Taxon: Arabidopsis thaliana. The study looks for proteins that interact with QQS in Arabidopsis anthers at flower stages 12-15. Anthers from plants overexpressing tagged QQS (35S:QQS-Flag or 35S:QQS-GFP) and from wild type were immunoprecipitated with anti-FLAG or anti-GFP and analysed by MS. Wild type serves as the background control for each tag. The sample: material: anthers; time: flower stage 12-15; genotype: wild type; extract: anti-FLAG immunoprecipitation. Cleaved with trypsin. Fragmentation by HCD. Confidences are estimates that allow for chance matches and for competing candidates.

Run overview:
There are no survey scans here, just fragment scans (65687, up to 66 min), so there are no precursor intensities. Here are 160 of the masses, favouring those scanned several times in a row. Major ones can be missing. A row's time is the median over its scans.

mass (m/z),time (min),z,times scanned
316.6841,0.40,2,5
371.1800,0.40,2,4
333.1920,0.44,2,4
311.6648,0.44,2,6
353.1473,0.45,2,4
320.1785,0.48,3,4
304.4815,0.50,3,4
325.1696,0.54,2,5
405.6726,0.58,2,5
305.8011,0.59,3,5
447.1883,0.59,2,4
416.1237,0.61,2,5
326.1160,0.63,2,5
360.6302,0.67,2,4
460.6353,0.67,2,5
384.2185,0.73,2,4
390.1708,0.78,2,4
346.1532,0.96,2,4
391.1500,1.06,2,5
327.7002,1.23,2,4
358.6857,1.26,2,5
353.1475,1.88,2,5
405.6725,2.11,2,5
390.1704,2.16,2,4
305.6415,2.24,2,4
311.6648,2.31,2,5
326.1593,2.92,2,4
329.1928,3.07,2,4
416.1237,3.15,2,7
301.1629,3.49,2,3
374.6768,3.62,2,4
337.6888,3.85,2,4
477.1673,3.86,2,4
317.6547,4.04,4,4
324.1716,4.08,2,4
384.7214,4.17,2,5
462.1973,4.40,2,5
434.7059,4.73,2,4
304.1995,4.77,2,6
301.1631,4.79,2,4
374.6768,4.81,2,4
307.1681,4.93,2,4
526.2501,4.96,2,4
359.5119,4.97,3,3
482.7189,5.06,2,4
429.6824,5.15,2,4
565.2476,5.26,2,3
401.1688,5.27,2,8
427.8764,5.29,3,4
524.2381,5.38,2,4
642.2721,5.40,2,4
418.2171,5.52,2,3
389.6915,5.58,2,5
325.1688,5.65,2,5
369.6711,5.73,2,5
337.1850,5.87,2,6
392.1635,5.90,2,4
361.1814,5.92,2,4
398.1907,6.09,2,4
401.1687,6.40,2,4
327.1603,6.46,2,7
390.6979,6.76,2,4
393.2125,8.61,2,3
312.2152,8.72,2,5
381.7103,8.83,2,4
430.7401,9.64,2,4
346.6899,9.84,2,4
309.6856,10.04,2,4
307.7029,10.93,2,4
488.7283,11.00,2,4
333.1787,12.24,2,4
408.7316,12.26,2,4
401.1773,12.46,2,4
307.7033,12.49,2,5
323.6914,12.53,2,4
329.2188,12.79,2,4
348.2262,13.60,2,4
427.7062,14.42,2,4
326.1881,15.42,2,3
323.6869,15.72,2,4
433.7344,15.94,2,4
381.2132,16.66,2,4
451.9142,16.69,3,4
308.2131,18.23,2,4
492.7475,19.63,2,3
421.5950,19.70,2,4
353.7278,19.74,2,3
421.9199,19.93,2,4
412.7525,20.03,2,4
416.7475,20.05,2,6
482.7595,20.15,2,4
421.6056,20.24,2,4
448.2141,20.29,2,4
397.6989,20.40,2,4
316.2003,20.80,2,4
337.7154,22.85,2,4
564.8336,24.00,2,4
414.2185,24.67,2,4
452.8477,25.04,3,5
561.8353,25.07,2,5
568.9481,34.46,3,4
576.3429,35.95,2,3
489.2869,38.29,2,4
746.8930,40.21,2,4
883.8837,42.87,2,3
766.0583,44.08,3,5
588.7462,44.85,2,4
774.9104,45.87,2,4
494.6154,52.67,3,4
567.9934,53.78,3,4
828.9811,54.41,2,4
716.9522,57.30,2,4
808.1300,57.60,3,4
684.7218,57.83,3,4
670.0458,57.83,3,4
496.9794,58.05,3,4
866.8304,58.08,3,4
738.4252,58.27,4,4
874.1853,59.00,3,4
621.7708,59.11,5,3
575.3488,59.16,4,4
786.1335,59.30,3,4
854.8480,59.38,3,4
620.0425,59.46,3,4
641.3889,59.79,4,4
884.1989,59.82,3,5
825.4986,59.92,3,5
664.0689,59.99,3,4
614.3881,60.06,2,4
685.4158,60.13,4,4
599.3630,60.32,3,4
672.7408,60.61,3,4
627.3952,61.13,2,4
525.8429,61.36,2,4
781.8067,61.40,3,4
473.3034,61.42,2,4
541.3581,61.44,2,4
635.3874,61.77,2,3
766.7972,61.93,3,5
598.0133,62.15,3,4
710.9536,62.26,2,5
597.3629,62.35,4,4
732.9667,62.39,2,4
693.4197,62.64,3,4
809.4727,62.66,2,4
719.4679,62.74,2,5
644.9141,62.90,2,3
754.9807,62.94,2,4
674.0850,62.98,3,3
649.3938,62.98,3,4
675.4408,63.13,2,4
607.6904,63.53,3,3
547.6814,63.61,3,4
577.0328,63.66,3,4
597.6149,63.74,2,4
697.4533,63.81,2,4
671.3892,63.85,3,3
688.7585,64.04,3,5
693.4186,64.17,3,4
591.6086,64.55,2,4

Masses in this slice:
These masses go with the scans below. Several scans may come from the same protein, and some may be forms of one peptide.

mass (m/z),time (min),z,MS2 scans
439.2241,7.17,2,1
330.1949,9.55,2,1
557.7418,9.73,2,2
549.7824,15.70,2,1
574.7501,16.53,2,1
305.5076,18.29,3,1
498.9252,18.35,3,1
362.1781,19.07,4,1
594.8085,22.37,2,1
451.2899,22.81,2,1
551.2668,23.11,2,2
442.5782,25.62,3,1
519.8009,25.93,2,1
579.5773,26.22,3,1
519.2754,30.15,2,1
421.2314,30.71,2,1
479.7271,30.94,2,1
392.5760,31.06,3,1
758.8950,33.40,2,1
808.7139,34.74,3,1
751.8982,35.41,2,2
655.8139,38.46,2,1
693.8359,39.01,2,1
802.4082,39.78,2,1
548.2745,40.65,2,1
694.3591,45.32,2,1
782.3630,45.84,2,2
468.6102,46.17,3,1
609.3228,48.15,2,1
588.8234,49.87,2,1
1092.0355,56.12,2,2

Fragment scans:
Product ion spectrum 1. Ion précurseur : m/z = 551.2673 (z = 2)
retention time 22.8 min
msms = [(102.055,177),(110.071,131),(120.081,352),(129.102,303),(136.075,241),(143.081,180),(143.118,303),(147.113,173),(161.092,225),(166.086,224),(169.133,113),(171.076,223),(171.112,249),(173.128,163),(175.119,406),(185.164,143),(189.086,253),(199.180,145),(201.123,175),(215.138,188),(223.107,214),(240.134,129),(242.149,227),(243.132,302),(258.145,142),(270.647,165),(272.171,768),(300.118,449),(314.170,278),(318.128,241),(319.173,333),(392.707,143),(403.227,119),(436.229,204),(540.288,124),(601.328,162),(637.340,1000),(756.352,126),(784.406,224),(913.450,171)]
Matches:
1) GIAAWESDPR (prob. 60%)
From: AT5g01210/F7J8_190 (At5g01210, Q9LFB5), if the peptide is right
Explained peaks: immonium E (102.055), a2 (143.118), b2 (171.112), y1 (175.119), b3 (242.149), y2 (272.171)

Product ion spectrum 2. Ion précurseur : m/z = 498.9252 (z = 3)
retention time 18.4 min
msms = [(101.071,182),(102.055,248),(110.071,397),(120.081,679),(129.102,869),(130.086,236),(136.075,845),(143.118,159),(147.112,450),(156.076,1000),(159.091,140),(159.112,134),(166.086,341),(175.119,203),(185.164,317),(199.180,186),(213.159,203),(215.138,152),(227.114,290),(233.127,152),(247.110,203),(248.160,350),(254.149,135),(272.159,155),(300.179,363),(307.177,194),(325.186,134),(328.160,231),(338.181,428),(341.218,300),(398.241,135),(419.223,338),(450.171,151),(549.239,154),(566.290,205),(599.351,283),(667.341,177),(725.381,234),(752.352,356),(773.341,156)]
Matches:
1) AC(cam)KPALESNYITK (prob. 90%)
From: 3'-5' exonuclease domain-containing protein / K homology domain-containing protein / KH domain-containing protein (At2g25910, A0A654EXC5)
Explained peaks: immonium E (102.055), y1-H2O (129.102), y1-NH3 (130.086), immonium Y (136.075), y1 (147.112), y2 (248.160), y4-NH3^2+ (254.149), y6 (725.381)

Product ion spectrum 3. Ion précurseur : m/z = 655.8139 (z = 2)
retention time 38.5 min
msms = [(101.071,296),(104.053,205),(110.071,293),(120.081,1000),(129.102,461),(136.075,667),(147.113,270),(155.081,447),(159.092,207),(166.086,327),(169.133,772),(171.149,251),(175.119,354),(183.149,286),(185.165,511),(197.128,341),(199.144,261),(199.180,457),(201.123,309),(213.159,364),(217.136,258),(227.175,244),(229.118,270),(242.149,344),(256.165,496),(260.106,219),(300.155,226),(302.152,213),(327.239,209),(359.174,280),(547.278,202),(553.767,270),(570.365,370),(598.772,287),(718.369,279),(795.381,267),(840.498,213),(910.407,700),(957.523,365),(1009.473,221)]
Matches:
1) FGPVDTSRPGMF (prob. 90%)
From: Acyl-CoA-binding domain-containing protein 6 (ACBP6, P57752)
Explained peaks: immonium M (104.053), immonium F (120.081), y1 (166.086), b3 (302.152), y10^2+ (553.767), y7 (795.381), y8 (910.407), y9 (1009.473)

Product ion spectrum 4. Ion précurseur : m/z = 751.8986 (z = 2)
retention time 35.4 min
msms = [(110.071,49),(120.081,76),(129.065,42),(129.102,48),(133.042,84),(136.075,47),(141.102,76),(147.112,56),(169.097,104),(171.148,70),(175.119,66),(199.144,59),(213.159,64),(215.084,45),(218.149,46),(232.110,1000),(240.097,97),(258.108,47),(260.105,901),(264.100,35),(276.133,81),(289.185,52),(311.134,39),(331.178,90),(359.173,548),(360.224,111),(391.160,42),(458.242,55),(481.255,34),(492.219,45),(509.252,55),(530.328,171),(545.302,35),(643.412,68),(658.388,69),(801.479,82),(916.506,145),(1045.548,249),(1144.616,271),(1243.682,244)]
Matches:
1) C(cam)VVVEDSAIGLAAAK (prob. 99%)
From: CBBY-like protein (CBBY, Q94K71)
Explained peaks: y1-H2O (129.102), a1 (133.042), y1 (147.112), int VV-CO (171.148), int VV (199.144), y2 (218.149), a2 (232.110), b2 (260.105), y3 (289.185), a3 (331.178), b3 (359.173), y4 (360.224), b4 (458.242), y6 (530.328), y7 (643.412), y9 (801.479), y10 (916.506), y11 (1045.548), y12 (1144.616), y13 (1243.682)

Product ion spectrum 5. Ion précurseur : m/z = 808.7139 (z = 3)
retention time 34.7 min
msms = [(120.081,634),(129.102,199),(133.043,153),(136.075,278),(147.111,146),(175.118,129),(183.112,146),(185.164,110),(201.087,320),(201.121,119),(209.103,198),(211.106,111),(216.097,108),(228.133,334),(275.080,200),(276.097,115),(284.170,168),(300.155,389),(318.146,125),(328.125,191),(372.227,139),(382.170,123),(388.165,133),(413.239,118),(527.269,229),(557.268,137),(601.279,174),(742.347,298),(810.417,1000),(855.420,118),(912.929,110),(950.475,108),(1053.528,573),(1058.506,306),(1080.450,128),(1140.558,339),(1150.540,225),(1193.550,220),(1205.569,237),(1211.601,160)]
Matches:
1) LNC(cam)NVSYTNFASPTLGQGTDHK (prob. 99%)
From: Exosome complex component RRP41-like (RRP41L, A2RVK7)
Explained peaks: immonium F (120.081), y1-H2O (129.102), immonium C(cam) (133.043), immonium Y (136.075), y1 (147.111), b2-NH3 (211.106), int TN (216.097), b2 (228.133), int NC(cam) (275.080), y2 (284.170), y3-NH3 (382.170), b3 (388.165), y10^2+ (527.269), y5 (557.268), b5 (601.279), y7 (742.347), y8 (855.420), y10 (1053.528), y11 (1140.558), y12 (1211.601)

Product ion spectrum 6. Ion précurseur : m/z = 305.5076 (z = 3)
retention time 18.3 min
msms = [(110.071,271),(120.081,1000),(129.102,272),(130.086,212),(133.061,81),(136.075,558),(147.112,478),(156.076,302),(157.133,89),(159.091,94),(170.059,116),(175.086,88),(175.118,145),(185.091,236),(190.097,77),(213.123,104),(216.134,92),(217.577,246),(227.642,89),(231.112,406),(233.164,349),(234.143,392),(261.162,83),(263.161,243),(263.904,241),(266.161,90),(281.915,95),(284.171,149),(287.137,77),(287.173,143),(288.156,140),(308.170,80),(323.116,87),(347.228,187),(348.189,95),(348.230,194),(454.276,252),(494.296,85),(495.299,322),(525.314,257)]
Matches:
1) EFIAGLHK (prob. 98%)
From: CBBY-like protein (CBBY, Q94K71)
Explained peaks: immonium H (110.071), immonium F (120.081), y1-H2O (129.102), y1-NH3 (130.086), y1 (147.112), y4^2+ (227.642), y5^2+ (263.161), y2-H2O (266.161), y2 (284.171), int GLH (308.170), y4 (454.276), y5 (525.314)

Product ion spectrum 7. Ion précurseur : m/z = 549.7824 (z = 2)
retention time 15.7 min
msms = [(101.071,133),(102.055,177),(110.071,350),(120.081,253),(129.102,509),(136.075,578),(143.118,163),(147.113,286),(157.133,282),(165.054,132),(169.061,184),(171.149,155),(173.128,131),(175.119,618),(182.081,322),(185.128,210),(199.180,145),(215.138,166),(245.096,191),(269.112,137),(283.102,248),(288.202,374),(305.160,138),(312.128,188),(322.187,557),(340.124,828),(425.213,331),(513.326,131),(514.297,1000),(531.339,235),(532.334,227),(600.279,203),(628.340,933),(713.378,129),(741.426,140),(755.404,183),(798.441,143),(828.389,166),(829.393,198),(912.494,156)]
Matches:
1) EGGGGINPEIR (prob. 99%)
From: CDGSH iron-sulfur domain-containing protein NEET (NEET, Q9FLI7)
Explained peaks: a1 (102.055), b2-H2O (169.061), y1 (175.119), b4-H2O (283.102), y2 (288.202), b5-H2O (340.124), y4 (514.297), y5 (628.340), y6 (741.426), y7 (798.441), y9 (912.494)

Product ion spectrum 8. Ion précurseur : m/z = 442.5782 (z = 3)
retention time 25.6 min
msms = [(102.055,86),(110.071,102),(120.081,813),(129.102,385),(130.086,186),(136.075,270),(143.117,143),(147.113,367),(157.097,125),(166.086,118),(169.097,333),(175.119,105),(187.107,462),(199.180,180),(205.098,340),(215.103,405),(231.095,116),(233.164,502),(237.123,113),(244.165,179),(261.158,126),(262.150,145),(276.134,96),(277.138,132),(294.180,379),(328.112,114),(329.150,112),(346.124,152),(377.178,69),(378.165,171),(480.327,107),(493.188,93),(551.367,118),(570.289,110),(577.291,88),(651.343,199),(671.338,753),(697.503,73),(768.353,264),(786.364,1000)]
Matches:
1) LLGGPEQLYAHK (prob. 60%)
2) TAKGKQM(ox)VATFK (prob. 10%)
The evidence is split between these peptides.
From: Pollen Ole e 1 allergen and extensin family protein (MWD9.23, Q9FMQ8), if the peptide is right
Explained peaks, assuming the first: immonium E (102.055), immonium H (110.071), y1-H2O (129.102), y1-NH3 (130.086), immonium Y (136.075), y1 (147.113), a2 (199.180)

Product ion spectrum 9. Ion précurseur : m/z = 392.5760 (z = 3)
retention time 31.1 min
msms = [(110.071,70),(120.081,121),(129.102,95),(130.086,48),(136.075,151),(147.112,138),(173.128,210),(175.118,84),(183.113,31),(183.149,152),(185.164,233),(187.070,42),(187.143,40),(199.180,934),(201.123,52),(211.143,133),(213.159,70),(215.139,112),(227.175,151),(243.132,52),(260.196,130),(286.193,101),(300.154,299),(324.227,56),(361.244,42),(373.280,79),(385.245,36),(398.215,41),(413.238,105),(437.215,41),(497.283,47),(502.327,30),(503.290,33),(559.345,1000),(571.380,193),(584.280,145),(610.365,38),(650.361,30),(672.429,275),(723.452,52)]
Matches:
1) LEPIIIVGHGK (prob. 90%)
From: Calcium-dependent lipid-binding family protein (At1g48090, A0A1P8AMQ1)
Explained peaks: immonium H (110.071), y1-H2O (129.102), y1-NH3 (130.086), y1 (147.112), a2 (215.139), b2 (243.132), y4 (398.215), y5 (497.283), y6 (610.365), y7 (723.452)

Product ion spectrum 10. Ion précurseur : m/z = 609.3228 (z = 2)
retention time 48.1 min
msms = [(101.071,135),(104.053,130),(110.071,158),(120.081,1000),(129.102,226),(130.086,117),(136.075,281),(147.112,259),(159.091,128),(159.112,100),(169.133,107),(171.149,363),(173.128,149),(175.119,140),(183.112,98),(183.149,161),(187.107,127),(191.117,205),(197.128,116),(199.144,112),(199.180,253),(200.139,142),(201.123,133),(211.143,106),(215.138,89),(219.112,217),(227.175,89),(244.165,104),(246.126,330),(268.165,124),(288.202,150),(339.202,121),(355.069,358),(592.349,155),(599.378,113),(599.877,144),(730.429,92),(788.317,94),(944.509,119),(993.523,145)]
Matches:
1) FALDIDIDAPK (prob. 90%)
From: Calcium-dependent lipid-binding family protein (At1g48090, A0A1P8AMQ1)
Explained peaks: immonium F (120.081), y1-H2O (129.102), y1-NH3 (130.086), y1 (147.112), a2 (191.117), b2 (219.112), y2 (244.165)

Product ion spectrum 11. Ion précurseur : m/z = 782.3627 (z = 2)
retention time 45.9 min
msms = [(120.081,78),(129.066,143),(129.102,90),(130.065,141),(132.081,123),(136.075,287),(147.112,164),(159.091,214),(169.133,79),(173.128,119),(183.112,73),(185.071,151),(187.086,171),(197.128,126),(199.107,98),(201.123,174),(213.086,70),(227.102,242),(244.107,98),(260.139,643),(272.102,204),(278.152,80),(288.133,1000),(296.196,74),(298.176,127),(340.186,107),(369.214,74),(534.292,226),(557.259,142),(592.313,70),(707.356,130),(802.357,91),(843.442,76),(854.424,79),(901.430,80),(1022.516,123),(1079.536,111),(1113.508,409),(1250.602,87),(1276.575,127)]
Matches:
1) TWYPDVSEEYFK (prob. 90%)
From: Inositol polyphosphate multikinase beta (IPK2b, Q9FLT2)
Explained peaks: immonium F (120.081), y1-H2O (129.102), immonium Y (136.075), y1 (147.112), immonium W (159.091), int PD (213.086), a2 (260.139), b2 (288.133), y9^2+ (557.259), y6 (802.357), y7 (901.430), y9 (1113.508), y10 (1276.575)

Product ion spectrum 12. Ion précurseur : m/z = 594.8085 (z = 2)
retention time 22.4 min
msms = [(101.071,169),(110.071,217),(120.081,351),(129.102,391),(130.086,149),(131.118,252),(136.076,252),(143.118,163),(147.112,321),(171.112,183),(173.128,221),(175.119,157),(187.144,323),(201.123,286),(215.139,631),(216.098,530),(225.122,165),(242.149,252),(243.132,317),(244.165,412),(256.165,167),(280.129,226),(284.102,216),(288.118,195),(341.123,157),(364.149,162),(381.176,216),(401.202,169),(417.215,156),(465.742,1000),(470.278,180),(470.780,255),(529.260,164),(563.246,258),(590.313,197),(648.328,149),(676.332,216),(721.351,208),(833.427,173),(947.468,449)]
Matches:
1) IQDEISNLEK (prob. 90%)
From: UPF0496 protein At3g28270 (At3g28270, Q9LHD9)
Explained peaks: immonium Q (101.071), y1-H2O (129.102), y1-NH3 (130.086), y1 (147.112), b2-NH3 (225.122), b2 (242.149), y9-H2O^2+ (529.260), y5 (590.313), y8 (947.468)

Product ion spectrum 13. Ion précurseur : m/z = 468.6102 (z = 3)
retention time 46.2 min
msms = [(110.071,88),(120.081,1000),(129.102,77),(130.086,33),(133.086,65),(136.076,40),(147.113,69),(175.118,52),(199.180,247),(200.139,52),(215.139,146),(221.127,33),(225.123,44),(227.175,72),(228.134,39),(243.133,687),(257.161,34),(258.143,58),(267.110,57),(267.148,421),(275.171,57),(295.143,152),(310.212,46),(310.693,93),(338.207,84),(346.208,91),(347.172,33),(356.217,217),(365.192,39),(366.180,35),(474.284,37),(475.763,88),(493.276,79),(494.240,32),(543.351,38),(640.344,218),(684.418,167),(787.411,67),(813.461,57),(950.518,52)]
Matches:
1) LINIHEPIIWR (prob. 95%)
From: Calcium-dependent lipid-binding family protein (At1g48090, A0A1P8AMQ1)
Explained peaks: immonium H (110.071), y1 (175.118), a2 (199.180), b2 (227.175), y3 (474.284), y7^2+ (475.763), y5 (684.418), y6 (813.461), y7 (950.518)

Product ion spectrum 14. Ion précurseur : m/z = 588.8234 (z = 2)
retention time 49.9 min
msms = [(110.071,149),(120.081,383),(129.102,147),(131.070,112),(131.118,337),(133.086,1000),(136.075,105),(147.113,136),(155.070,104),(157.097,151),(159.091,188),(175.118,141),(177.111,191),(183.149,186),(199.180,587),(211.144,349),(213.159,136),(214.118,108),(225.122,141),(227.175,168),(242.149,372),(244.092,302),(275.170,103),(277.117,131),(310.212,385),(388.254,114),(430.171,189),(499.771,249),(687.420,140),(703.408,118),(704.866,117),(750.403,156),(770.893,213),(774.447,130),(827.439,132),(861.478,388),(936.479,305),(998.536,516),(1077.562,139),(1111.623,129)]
Matches:
1) VGGFEWLIQK (prob. 99%)
From: Calcium-dependent lipid-binding family protein (At1g48090, A0A1P8AMQ1)
Explained peaks: immonium F (120.081), a2 (129.102), y1 (147.113), b2 (157.097), immonium W (159.091), b3 (214.118), y2 (275.170), y3 (388.254), y5 (687.420), y9 (1077.562)

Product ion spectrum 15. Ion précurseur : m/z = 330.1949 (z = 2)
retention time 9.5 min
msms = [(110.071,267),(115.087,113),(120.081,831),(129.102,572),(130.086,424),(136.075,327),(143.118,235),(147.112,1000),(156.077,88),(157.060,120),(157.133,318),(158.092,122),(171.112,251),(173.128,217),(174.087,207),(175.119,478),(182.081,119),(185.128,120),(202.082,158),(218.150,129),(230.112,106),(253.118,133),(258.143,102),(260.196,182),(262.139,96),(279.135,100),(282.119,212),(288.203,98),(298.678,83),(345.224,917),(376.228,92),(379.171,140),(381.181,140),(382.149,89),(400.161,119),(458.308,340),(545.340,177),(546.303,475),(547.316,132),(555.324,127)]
Matches: none found

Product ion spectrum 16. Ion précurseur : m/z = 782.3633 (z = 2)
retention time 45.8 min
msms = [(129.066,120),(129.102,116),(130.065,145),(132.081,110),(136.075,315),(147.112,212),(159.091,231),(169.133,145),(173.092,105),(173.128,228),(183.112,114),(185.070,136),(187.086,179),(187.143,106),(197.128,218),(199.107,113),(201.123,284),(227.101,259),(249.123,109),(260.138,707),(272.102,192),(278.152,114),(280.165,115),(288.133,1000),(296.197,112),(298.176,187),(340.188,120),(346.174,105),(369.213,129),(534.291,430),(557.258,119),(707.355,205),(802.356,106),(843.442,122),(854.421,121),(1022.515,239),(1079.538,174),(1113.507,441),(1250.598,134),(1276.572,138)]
The same precursor as scan 11 and at about the same time. Recurring here: that scan's b2, y1, y6, y9, y9^2+ and y10.
Matches:
1) TWYPDVSEEYFK (prob. 55%)
From: Inositol polyphosphate multikinase beta (IPK2b, Q9FLT2), if the peptide is right
Explained peaks: y1-H2O (129.102), immonium Y (136.075), y1 (147.112), immonium W (159.091), a2 (260.138), b2 (288.133), y9^2+ (557.258), y6 (802.356), y9 (1113.507), y10 (1276.572)

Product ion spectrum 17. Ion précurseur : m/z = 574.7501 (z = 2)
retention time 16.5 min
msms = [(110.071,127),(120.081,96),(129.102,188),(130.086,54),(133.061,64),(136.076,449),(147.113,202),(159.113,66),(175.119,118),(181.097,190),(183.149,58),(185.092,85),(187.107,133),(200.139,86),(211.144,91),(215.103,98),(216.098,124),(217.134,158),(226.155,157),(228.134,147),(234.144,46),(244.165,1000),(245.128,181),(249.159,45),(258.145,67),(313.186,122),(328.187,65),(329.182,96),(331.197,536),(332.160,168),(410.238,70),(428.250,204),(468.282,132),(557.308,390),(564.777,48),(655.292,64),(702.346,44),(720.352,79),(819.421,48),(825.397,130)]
Matches:
1) YC(cam)GISYEEK (prob. 90%)
From: 3'-5' exonuclease domain-containing protein / K homology domain-containing protein / KH domain-containing protein (At2g25910, A0A654EXC5)
Explained peaks: y1-H2O (129.102), y1-NH3 (130.086), immonium Y (136.076), y1 (147.113), y2-H2O (258.145), y5 (655.292), y7 (825.397)

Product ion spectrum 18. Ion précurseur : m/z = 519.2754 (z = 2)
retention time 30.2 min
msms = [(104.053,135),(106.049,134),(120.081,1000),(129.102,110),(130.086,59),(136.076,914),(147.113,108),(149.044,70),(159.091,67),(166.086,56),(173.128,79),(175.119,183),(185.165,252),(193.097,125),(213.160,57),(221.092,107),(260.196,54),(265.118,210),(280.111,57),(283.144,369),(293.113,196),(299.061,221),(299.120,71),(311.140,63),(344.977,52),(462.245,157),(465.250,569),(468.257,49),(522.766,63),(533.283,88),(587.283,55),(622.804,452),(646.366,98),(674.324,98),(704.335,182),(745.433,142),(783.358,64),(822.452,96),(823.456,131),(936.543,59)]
Matches:
1) YEVIFRPN (prob. 55%)
From: Calcium-dependent lipid-binding family protein (At1g48090, A0A1P8AMQ1), if the peptide is right
Explained peaks: immonium F (120.081), immonium Y (136.076), a2 (265.118), b2 (293.113), y4 (533.283), y5 (646.366), y6 (745.433)

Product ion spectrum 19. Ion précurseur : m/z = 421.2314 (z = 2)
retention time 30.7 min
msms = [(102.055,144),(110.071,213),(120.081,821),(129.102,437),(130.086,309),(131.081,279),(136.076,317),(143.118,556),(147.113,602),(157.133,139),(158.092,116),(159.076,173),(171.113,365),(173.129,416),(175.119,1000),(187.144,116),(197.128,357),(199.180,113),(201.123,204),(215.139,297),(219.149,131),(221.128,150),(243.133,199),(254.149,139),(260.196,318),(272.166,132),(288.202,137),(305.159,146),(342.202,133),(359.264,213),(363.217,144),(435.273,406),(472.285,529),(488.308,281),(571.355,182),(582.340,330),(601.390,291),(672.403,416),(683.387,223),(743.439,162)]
Matches:
1) ASTFFLR (prob. 99%)
From: Calcium-dependent lipid-binding family protein (At1g48090, A0A1P8AMQ1)
Explained peaks: immonium F (120.081), a2 (131.081), y1-NH3 (158.092), b2 (159.076), y1 (175.119), y2 (288.202), y3 (435.273), y4 (582.340), y5 (683.387)

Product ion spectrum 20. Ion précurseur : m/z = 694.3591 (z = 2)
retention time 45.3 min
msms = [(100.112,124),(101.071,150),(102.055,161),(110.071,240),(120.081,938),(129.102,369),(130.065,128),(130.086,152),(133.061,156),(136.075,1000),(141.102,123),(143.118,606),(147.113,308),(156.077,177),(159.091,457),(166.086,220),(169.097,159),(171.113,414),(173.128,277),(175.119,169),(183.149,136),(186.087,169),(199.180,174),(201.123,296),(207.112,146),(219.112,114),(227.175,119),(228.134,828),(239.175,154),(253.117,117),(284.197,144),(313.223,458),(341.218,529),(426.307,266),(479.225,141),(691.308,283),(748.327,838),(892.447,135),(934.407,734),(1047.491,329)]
Matches:
1) GIGLLWGPDC(cam)TAK (prob. 99%)
From: Serine/threonine-protein phosphatase 7 long form homolog (MAIL3, Q9LNG5)
Explained peaks: y1-H2O (129.102), y1-NH3 (130.086), a2 (143.118), y1 (147.113), immonium W (159.091), b2 (171.113), int LL-CO (199.180), y2-NH3 (201.123), int LL (227.175), b3 (228.134), int IGL (284.197), a4 (313.223), b4 (341.218), y4 (479.225), y6 (691.308), y7 (748.327), y8 (934.407), y9 (1047.491)

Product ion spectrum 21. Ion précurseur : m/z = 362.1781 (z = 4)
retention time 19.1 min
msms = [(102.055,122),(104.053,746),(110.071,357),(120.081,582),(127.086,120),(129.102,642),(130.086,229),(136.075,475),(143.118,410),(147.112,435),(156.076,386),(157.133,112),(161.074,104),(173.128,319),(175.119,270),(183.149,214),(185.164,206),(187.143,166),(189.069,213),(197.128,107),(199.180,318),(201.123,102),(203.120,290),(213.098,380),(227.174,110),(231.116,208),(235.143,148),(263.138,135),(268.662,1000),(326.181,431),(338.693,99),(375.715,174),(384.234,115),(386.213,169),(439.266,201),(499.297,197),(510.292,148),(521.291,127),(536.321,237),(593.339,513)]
Matches:
1) GLKEEFEEHAEK (prob. 60%)
From: Acyl-CoA-binding domain-containing protein 6 (ACBP6, P57752), if the peptide is right
Explained peaks: immonium E (102.055), immonium H (110.071), immonium F (120.081), y1-H2O (129.102), y1-NH3 (130.086), a2 (143.118), y1 (147.112)

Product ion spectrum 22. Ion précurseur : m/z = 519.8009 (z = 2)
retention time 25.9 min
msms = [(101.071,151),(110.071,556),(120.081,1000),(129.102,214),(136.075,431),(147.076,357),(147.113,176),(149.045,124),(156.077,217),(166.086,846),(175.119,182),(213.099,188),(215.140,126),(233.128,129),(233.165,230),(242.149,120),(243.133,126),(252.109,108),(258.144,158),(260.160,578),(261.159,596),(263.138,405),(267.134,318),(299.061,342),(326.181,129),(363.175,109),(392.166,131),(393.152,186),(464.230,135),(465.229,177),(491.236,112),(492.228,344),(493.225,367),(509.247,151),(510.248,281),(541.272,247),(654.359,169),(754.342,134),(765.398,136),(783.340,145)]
Matches:
1) HNLVSELVK (prob. 85%)
From: Pollen Ole e 1 allergen and extensin family protein (MWD9.23, Q9FMQ8)
Explained peaks: immonium H (110.071), y1-H2O (129.102), y1 (147.113), b2 (252.109)

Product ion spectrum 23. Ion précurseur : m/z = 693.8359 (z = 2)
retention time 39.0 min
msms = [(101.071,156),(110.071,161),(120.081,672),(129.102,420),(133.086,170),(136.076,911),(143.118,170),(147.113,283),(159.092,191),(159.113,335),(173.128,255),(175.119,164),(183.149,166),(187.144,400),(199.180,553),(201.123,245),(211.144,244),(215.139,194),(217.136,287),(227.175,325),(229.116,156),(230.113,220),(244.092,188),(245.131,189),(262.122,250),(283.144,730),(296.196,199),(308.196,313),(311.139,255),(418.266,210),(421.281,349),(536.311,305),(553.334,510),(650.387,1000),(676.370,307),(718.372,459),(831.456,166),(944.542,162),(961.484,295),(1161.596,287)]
Matches:
1) YFEEVALMEQK (prob. 60%)
From: Elongation factor Ts, mitochondrial (EFTS, Q5XF75), if the peptide is right
Explained peaks: immonium Q (101.071), immonium F (120.081), y1-H2O (129.102), immonium Y (136.076), y1 (147.113), a2 (283.144), b2 (311.139)

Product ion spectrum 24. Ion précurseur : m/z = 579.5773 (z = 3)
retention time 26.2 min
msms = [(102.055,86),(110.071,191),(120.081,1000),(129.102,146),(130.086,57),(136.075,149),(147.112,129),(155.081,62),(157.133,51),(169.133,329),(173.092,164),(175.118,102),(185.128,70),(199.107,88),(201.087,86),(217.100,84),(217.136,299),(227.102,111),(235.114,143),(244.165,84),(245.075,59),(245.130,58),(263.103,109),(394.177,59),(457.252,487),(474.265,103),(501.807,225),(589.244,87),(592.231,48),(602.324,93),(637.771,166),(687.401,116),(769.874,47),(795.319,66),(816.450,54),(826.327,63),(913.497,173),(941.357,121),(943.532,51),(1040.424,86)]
Matches:
1) FDEAPHVDSFC(cam)C(cam)PR (prob. 99%)
From: Calcium-dependent lipid-binding family protein (At1g48090, A0A1P8AMQ1)
Explained peaks: immonium E (102.055), immonium H (110.071), immonium F (120.081), y1 (175.118), b2 (263.103), y9^2+ (589.244), y4 (592.231), y10^2+ (637.771), y13^2+ (795.319), y6 (826.327), y7 (941.357), y8 (1040.424)

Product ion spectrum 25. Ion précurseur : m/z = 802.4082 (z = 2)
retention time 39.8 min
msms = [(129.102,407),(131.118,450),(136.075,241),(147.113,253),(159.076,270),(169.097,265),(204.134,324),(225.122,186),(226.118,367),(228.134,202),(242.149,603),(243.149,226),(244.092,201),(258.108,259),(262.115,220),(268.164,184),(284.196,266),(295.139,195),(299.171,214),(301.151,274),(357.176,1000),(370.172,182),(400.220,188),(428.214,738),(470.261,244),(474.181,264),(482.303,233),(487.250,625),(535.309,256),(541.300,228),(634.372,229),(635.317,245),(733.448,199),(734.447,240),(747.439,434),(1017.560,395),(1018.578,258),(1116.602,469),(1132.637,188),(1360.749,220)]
Matches:
1) SAEDAIESLNGTVIGK (prob. 90%)
From: Polyadenylate-binding protein RBP47B (RBP47B, Q0WW84)
Explained peaks: y1-H2O (129.102), y1 (147.113), b2 (159.076), y2 (204.134), b5 (474.181), y10 (1017.560)

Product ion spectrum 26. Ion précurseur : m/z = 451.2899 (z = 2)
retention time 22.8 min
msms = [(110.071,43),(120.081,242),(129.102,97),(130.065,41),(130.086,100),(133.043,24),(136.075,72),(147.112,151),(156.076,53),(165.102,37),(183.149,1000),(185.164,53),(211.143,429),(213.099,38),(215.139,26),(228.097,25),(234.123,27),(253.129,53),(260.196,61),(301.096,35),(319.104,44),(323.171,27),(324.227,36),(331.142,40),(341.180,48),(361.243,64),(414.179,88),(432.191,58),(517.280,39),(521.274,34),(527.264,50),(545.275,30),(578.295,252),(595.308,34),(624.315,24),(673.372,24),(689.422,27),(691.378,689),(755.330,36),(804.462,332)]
Matches:
1) IVLTQISK (prob. 85%)
From: UPF0496 protein At3g28270 (At3g28270, Q9LHD9)
Explained peaks: y1-H2O (129.102), y1-NH3 (130.086), y1 (147.112), a2 (185.164), y6 (689.422)

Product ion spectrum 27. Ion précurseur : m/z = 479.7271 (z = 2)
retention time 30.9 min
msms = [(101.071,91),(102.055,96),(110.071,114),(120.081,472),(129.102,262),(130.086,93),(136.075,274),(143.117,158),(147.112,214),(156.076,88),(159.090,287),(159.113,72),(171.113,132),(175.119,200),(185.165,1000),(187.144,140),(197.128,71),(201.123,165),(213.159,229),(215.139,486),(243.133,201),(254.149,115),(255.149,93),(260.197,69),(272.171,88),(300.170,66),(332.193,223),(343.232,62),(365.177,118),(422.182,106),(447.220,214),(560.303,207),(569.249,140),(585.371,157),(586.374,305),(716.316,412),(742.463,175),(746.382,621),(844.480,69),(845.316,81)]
Matches:
1) LEFFC(cam)SR (prob. 95%)
From: Calcium-dependent lipid-binding family protein (At1g48090, A0A1P8AMQ1)
Explained peaks: immonium E (102.055), immonium F (120.081), y1 (175.119), a2 (215.139), b2 (243.133), y3 (422.182), y4 (569.249), y5 (716.316)

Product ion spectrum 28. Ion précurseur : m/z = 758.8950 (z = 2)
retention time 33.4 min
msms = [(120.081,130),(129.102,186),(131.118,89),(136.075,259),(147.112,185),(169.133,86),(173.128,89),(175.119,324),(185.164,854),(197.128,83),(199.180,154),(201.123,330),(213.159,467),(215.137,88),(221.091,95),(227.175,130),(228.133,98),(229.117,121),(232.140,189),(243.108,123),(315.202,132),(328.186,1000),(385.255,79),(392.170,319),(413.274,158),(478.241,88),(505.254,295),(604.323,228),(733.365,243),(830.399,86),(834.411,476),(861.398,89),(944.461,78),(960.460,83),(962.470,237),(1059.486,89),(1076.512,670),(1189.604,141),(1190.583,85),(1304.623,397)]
Matches:
1) IVDINQTEVLC(cam)GR (prob. 99%)
From: Calcium-dependent lipid-binding family protein (At1g48090, A0A1P8AMQ1)
Explained peaks: y1 (175.119), a2 (185.164), int DI-CO (201.123), b2 (213.159), int IN (228.133), int DI (229.117), y2 (232.140), int NQ (243.108), b3 (328.186), y3 (392.170), y4 (505.254), y5 (604.323), y6 (733.365), y7 (834.411), y8-H2O (944.461), y8 (962.470), y9-NH3 (1059.486), y9 (1076.512), y10 (1189.604), y11 (1304.623)

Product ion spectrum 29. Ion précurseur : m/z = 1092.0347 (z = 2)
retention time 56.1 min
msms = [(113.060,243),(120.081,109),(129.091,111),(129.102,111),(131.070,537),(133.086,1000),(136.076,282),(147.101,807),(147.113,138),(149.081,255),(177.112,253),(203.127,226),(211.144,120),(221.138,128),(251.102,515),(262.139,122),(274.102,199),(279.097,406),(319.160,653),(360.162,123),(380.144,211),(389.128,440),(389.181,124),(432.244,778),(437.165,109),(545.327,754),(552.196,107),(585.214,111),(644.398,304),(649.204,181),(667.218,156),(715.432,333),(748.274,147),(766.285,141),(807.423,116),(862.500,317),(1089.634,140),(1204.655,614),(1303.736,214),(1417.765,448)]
Matches:
1) DYTGDDVNVDNLFAVILGDK (prob. 99%)
From: Vacuolar-processing enzyme gamma-isozyme (At4g32940, Q39119)
Explained peaks: immonium F (120.081), y1-H2O (129.102), immonium Y (136.076), y1 (147.113), a2 (251.102), y2 (262.139), int TGD (274.102), b2 (279.097), y3 (319.160), b3 (380.144), int TGDD (389.128), y4 (432.244), b4 (437.165), y5 (545.327), b5 (552.196), y6 (644.398), b6-H2O (649.204), b6 (667.218), y7 (715.432), b7-H2O (748.274), b7 (766.285), y15-H2O^2+ (807.423), y8 (862.500), y10 (1089.634), y11 (1204.655), y13 (1417.765)

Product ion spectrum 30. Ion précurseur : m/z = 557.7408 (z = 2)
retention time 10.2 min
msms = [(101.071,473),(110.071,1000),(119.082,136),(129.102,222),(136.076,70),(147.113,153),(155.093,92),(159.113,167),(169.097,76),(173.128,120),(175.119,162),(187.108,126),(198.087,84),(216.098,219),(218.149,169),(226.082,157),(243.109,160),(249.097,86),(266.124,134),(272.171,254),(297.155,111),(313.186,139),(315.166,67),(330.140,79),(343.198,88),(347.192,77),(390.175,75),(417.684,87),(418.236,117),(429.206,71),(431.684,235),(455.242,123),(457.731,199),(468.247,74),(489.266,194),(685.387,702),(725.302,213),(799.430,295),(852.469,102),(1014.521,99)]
Matches:
1) HQADIC(cam)HAY (prob. 35%)
From: Vacuolar-processing enzyme gamma-isozyme (At4g32940, Q39119) (or a close relative), if the peptide is right
Explained peaks: immonium Q (101.071), immonium H (110.071), immonium Y (136.076), b2-NH3 (249.097), b2 (266.124), y3 (390.175), b7^2+ (431.684), b6 (725.302)

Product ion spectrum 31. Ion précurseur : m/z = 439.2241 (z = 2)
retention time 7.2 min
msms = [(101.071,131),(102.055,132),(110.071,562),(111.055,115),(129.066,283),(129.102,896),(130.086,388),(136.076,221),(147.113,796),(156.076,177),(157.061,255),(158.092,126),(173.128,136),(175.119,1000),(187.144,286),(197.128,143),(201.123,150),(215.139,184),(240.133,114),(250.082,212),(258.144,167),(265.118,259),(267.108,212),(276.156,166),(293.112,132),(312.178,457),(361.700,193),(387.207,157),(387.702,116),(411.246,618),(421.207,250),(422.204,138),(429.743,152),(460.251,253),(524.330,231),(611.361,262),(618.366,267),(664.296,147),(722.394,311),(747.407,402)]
Matches: none found

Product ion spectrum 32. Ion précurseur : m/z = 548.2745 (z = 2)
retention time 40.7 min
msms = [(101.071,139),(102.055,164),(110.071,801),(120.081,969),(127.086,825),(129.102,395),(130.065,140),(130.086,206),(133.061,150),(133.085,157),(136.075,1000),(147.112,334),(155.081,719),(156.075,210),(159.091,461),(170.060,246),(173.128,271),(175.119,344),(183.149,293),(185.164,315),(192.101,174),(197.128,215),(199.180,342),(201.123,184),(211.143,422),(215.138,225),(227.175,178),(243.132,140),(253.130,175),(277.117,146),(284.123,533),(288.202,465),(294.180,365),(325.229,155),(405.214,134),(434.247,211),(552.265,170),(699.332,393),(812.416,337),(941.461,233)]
Matches:
1) GPELFEEFK (prob. 99%)
From: Elongation factor Ts, mitochondrial (EFTS, Q5XF75)
Explained peaks: immonium E (102.055), immonium F (120.081), a2 (127.086), y1-H2O (129.102), y1-NH3 (130.086), y1 (147.112), b2 (155.081), b3 (284.123), y2 (294.180), y3-H2O (405.214), y4 (552.265), y5 (699.332), y6 (812.416), y7 (941.461)

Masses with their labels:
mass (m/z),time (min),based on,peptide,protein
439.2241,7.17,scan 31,unlabelled,-
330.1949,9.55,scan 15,unlabelled,-
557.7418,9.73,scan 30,HQADIC(cam)HAY (only a guess),"At4g32940 (or a close relative), if the peptide is right"
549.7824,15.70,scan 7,EGGGGINPEIR,NEET
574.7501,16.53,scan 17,YC(cam)GISYEEK,3'-5' exonuclease domain-containing protein / K homology domain-containing protein / KH domain-containing protein (A0A654EXC5)
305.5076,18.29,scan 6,EFIAGLHK,CBBY
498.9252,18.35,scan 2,AC(cam)KPALESNYITK,3'-5' exonuclease domain-containing protein / K homology domain-containing protein / KH domain-containing protein (A0A654EXC5)
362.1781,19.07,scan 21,GLKEEFEEHAEK (uncertain),"ACBP6, if the peptide is right"
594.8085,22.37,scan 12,IQDEISNLEK,At3g28270
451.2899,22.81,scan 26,IVLTQISK,At3g28270
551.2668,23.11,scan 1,GIAAWESDPR (uncertain),"AT5g01210/F7J8_190 (Q9LFB5), if the peptide is right"
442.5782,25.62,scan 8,LLGGPEQLYAHK (uncertain),"MWD9.23, if the peptide is right"
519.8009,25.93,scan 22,HNLVSELVK,MWD9.23
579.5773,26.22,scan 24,FDEAPHVDSFC(cam)C(cam)PR,Calcium-dependent lipid-binding family protein (A0A1P8AMQ1)
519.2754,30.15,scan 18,YEVIFRPN (uncertain),"Calcium-dependent lipid-binding family protein (A0A1P8AMQ1), if the peptide is right"
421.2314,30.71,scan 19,ASTFFLR,Calcium-dependent lipid-binding family protein (A0A1P8AMQ1)
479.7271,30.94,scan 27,LEFFC(cam)SR,Calcium-dependent lipid-binding family protein (A0A1P8AMQ1)
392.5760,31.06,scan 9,LEPIIIVGHGK,Calcium-dependent lipid-binding family protein (A0A1P8AMQ1)
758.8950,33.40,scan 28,IVDINQTEVLC(cam)GR,Calcium-dependent lipid-binding family protein (A0A1P8AMQ1)
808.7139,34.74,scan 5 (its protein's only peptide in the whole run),LNC(cam)NVSYTNFASPTLGQGTDHK,RRP41L (rests on one peptide)
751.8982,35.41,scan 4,C(cam)VVVEDSAIGLAAAK,CBBY
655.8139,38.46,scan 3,FGPVDTSRPGMF,ACBP6
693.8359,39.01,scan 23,YFEEVALMEQK (uncertain),"EFTS, if the peptide is right"
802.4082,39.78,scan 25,SAEDAIESLNGTVIGK,RBP47B
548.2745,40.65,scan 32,GPELFEEFK,EFTS
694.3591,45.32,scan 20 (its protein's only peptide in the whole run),GIGLLWGPDC(cam)TAK,MAIL3 (rests on one peptide)
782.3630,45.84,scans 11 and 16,TWYPDVSEEYFK,IPK2b
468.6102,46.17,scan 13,LINIHEPIIWR,Calcium-dependent lipid-binding family protein (A0A1P8AMQ1)
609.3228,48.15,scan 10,FALDIDIDAPK,Calcium-dependent lipid-binding family protein (A0A1P8AMQ1)
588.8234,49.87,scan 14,VGGFEWLIQK,Calcium-dependent lipid-binding family protein (A0A1P8AMQ1)
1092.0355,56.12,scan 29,DYTGDDVNVDNLFAVILGDK,At4g32940

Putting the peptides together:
- Scans 2 and 17: 2 peptides of 3'-5' exonuclease domain-containing protein / K homology domain-containing protein / KH domain-containing protein (At2g25910, A0A654EXC5). These scans cover residues 99-111 and 169-177 of its 342 residues.
- Scans 4 and 6: 2 peptides of CBBY-like protein (CBBY, Q94K71). These scans cover residues 152-159 and 253-267 of its 319 residues.
- Scans 9, 10, 13, 14, 19, 24, 27 and 28: 8 peptides of Calcium-dependent lipid-binding family protein (At1g48090, A0A1P8AMQ1). These scans cover residues 555-567, 696-706, 1225-1231, 1429-1438, 1848-1858, 2392-2405, 3021-3027 and 3703-3713 of its 4173 residues. Scan 18 may belong here too.
- Scans 12 and 26: 2 peptides of UPF0496 protein At3g28270 (At3g28270, Q9LHD9). These scans cover residues 198-207 and 331-338 of its 374 residues.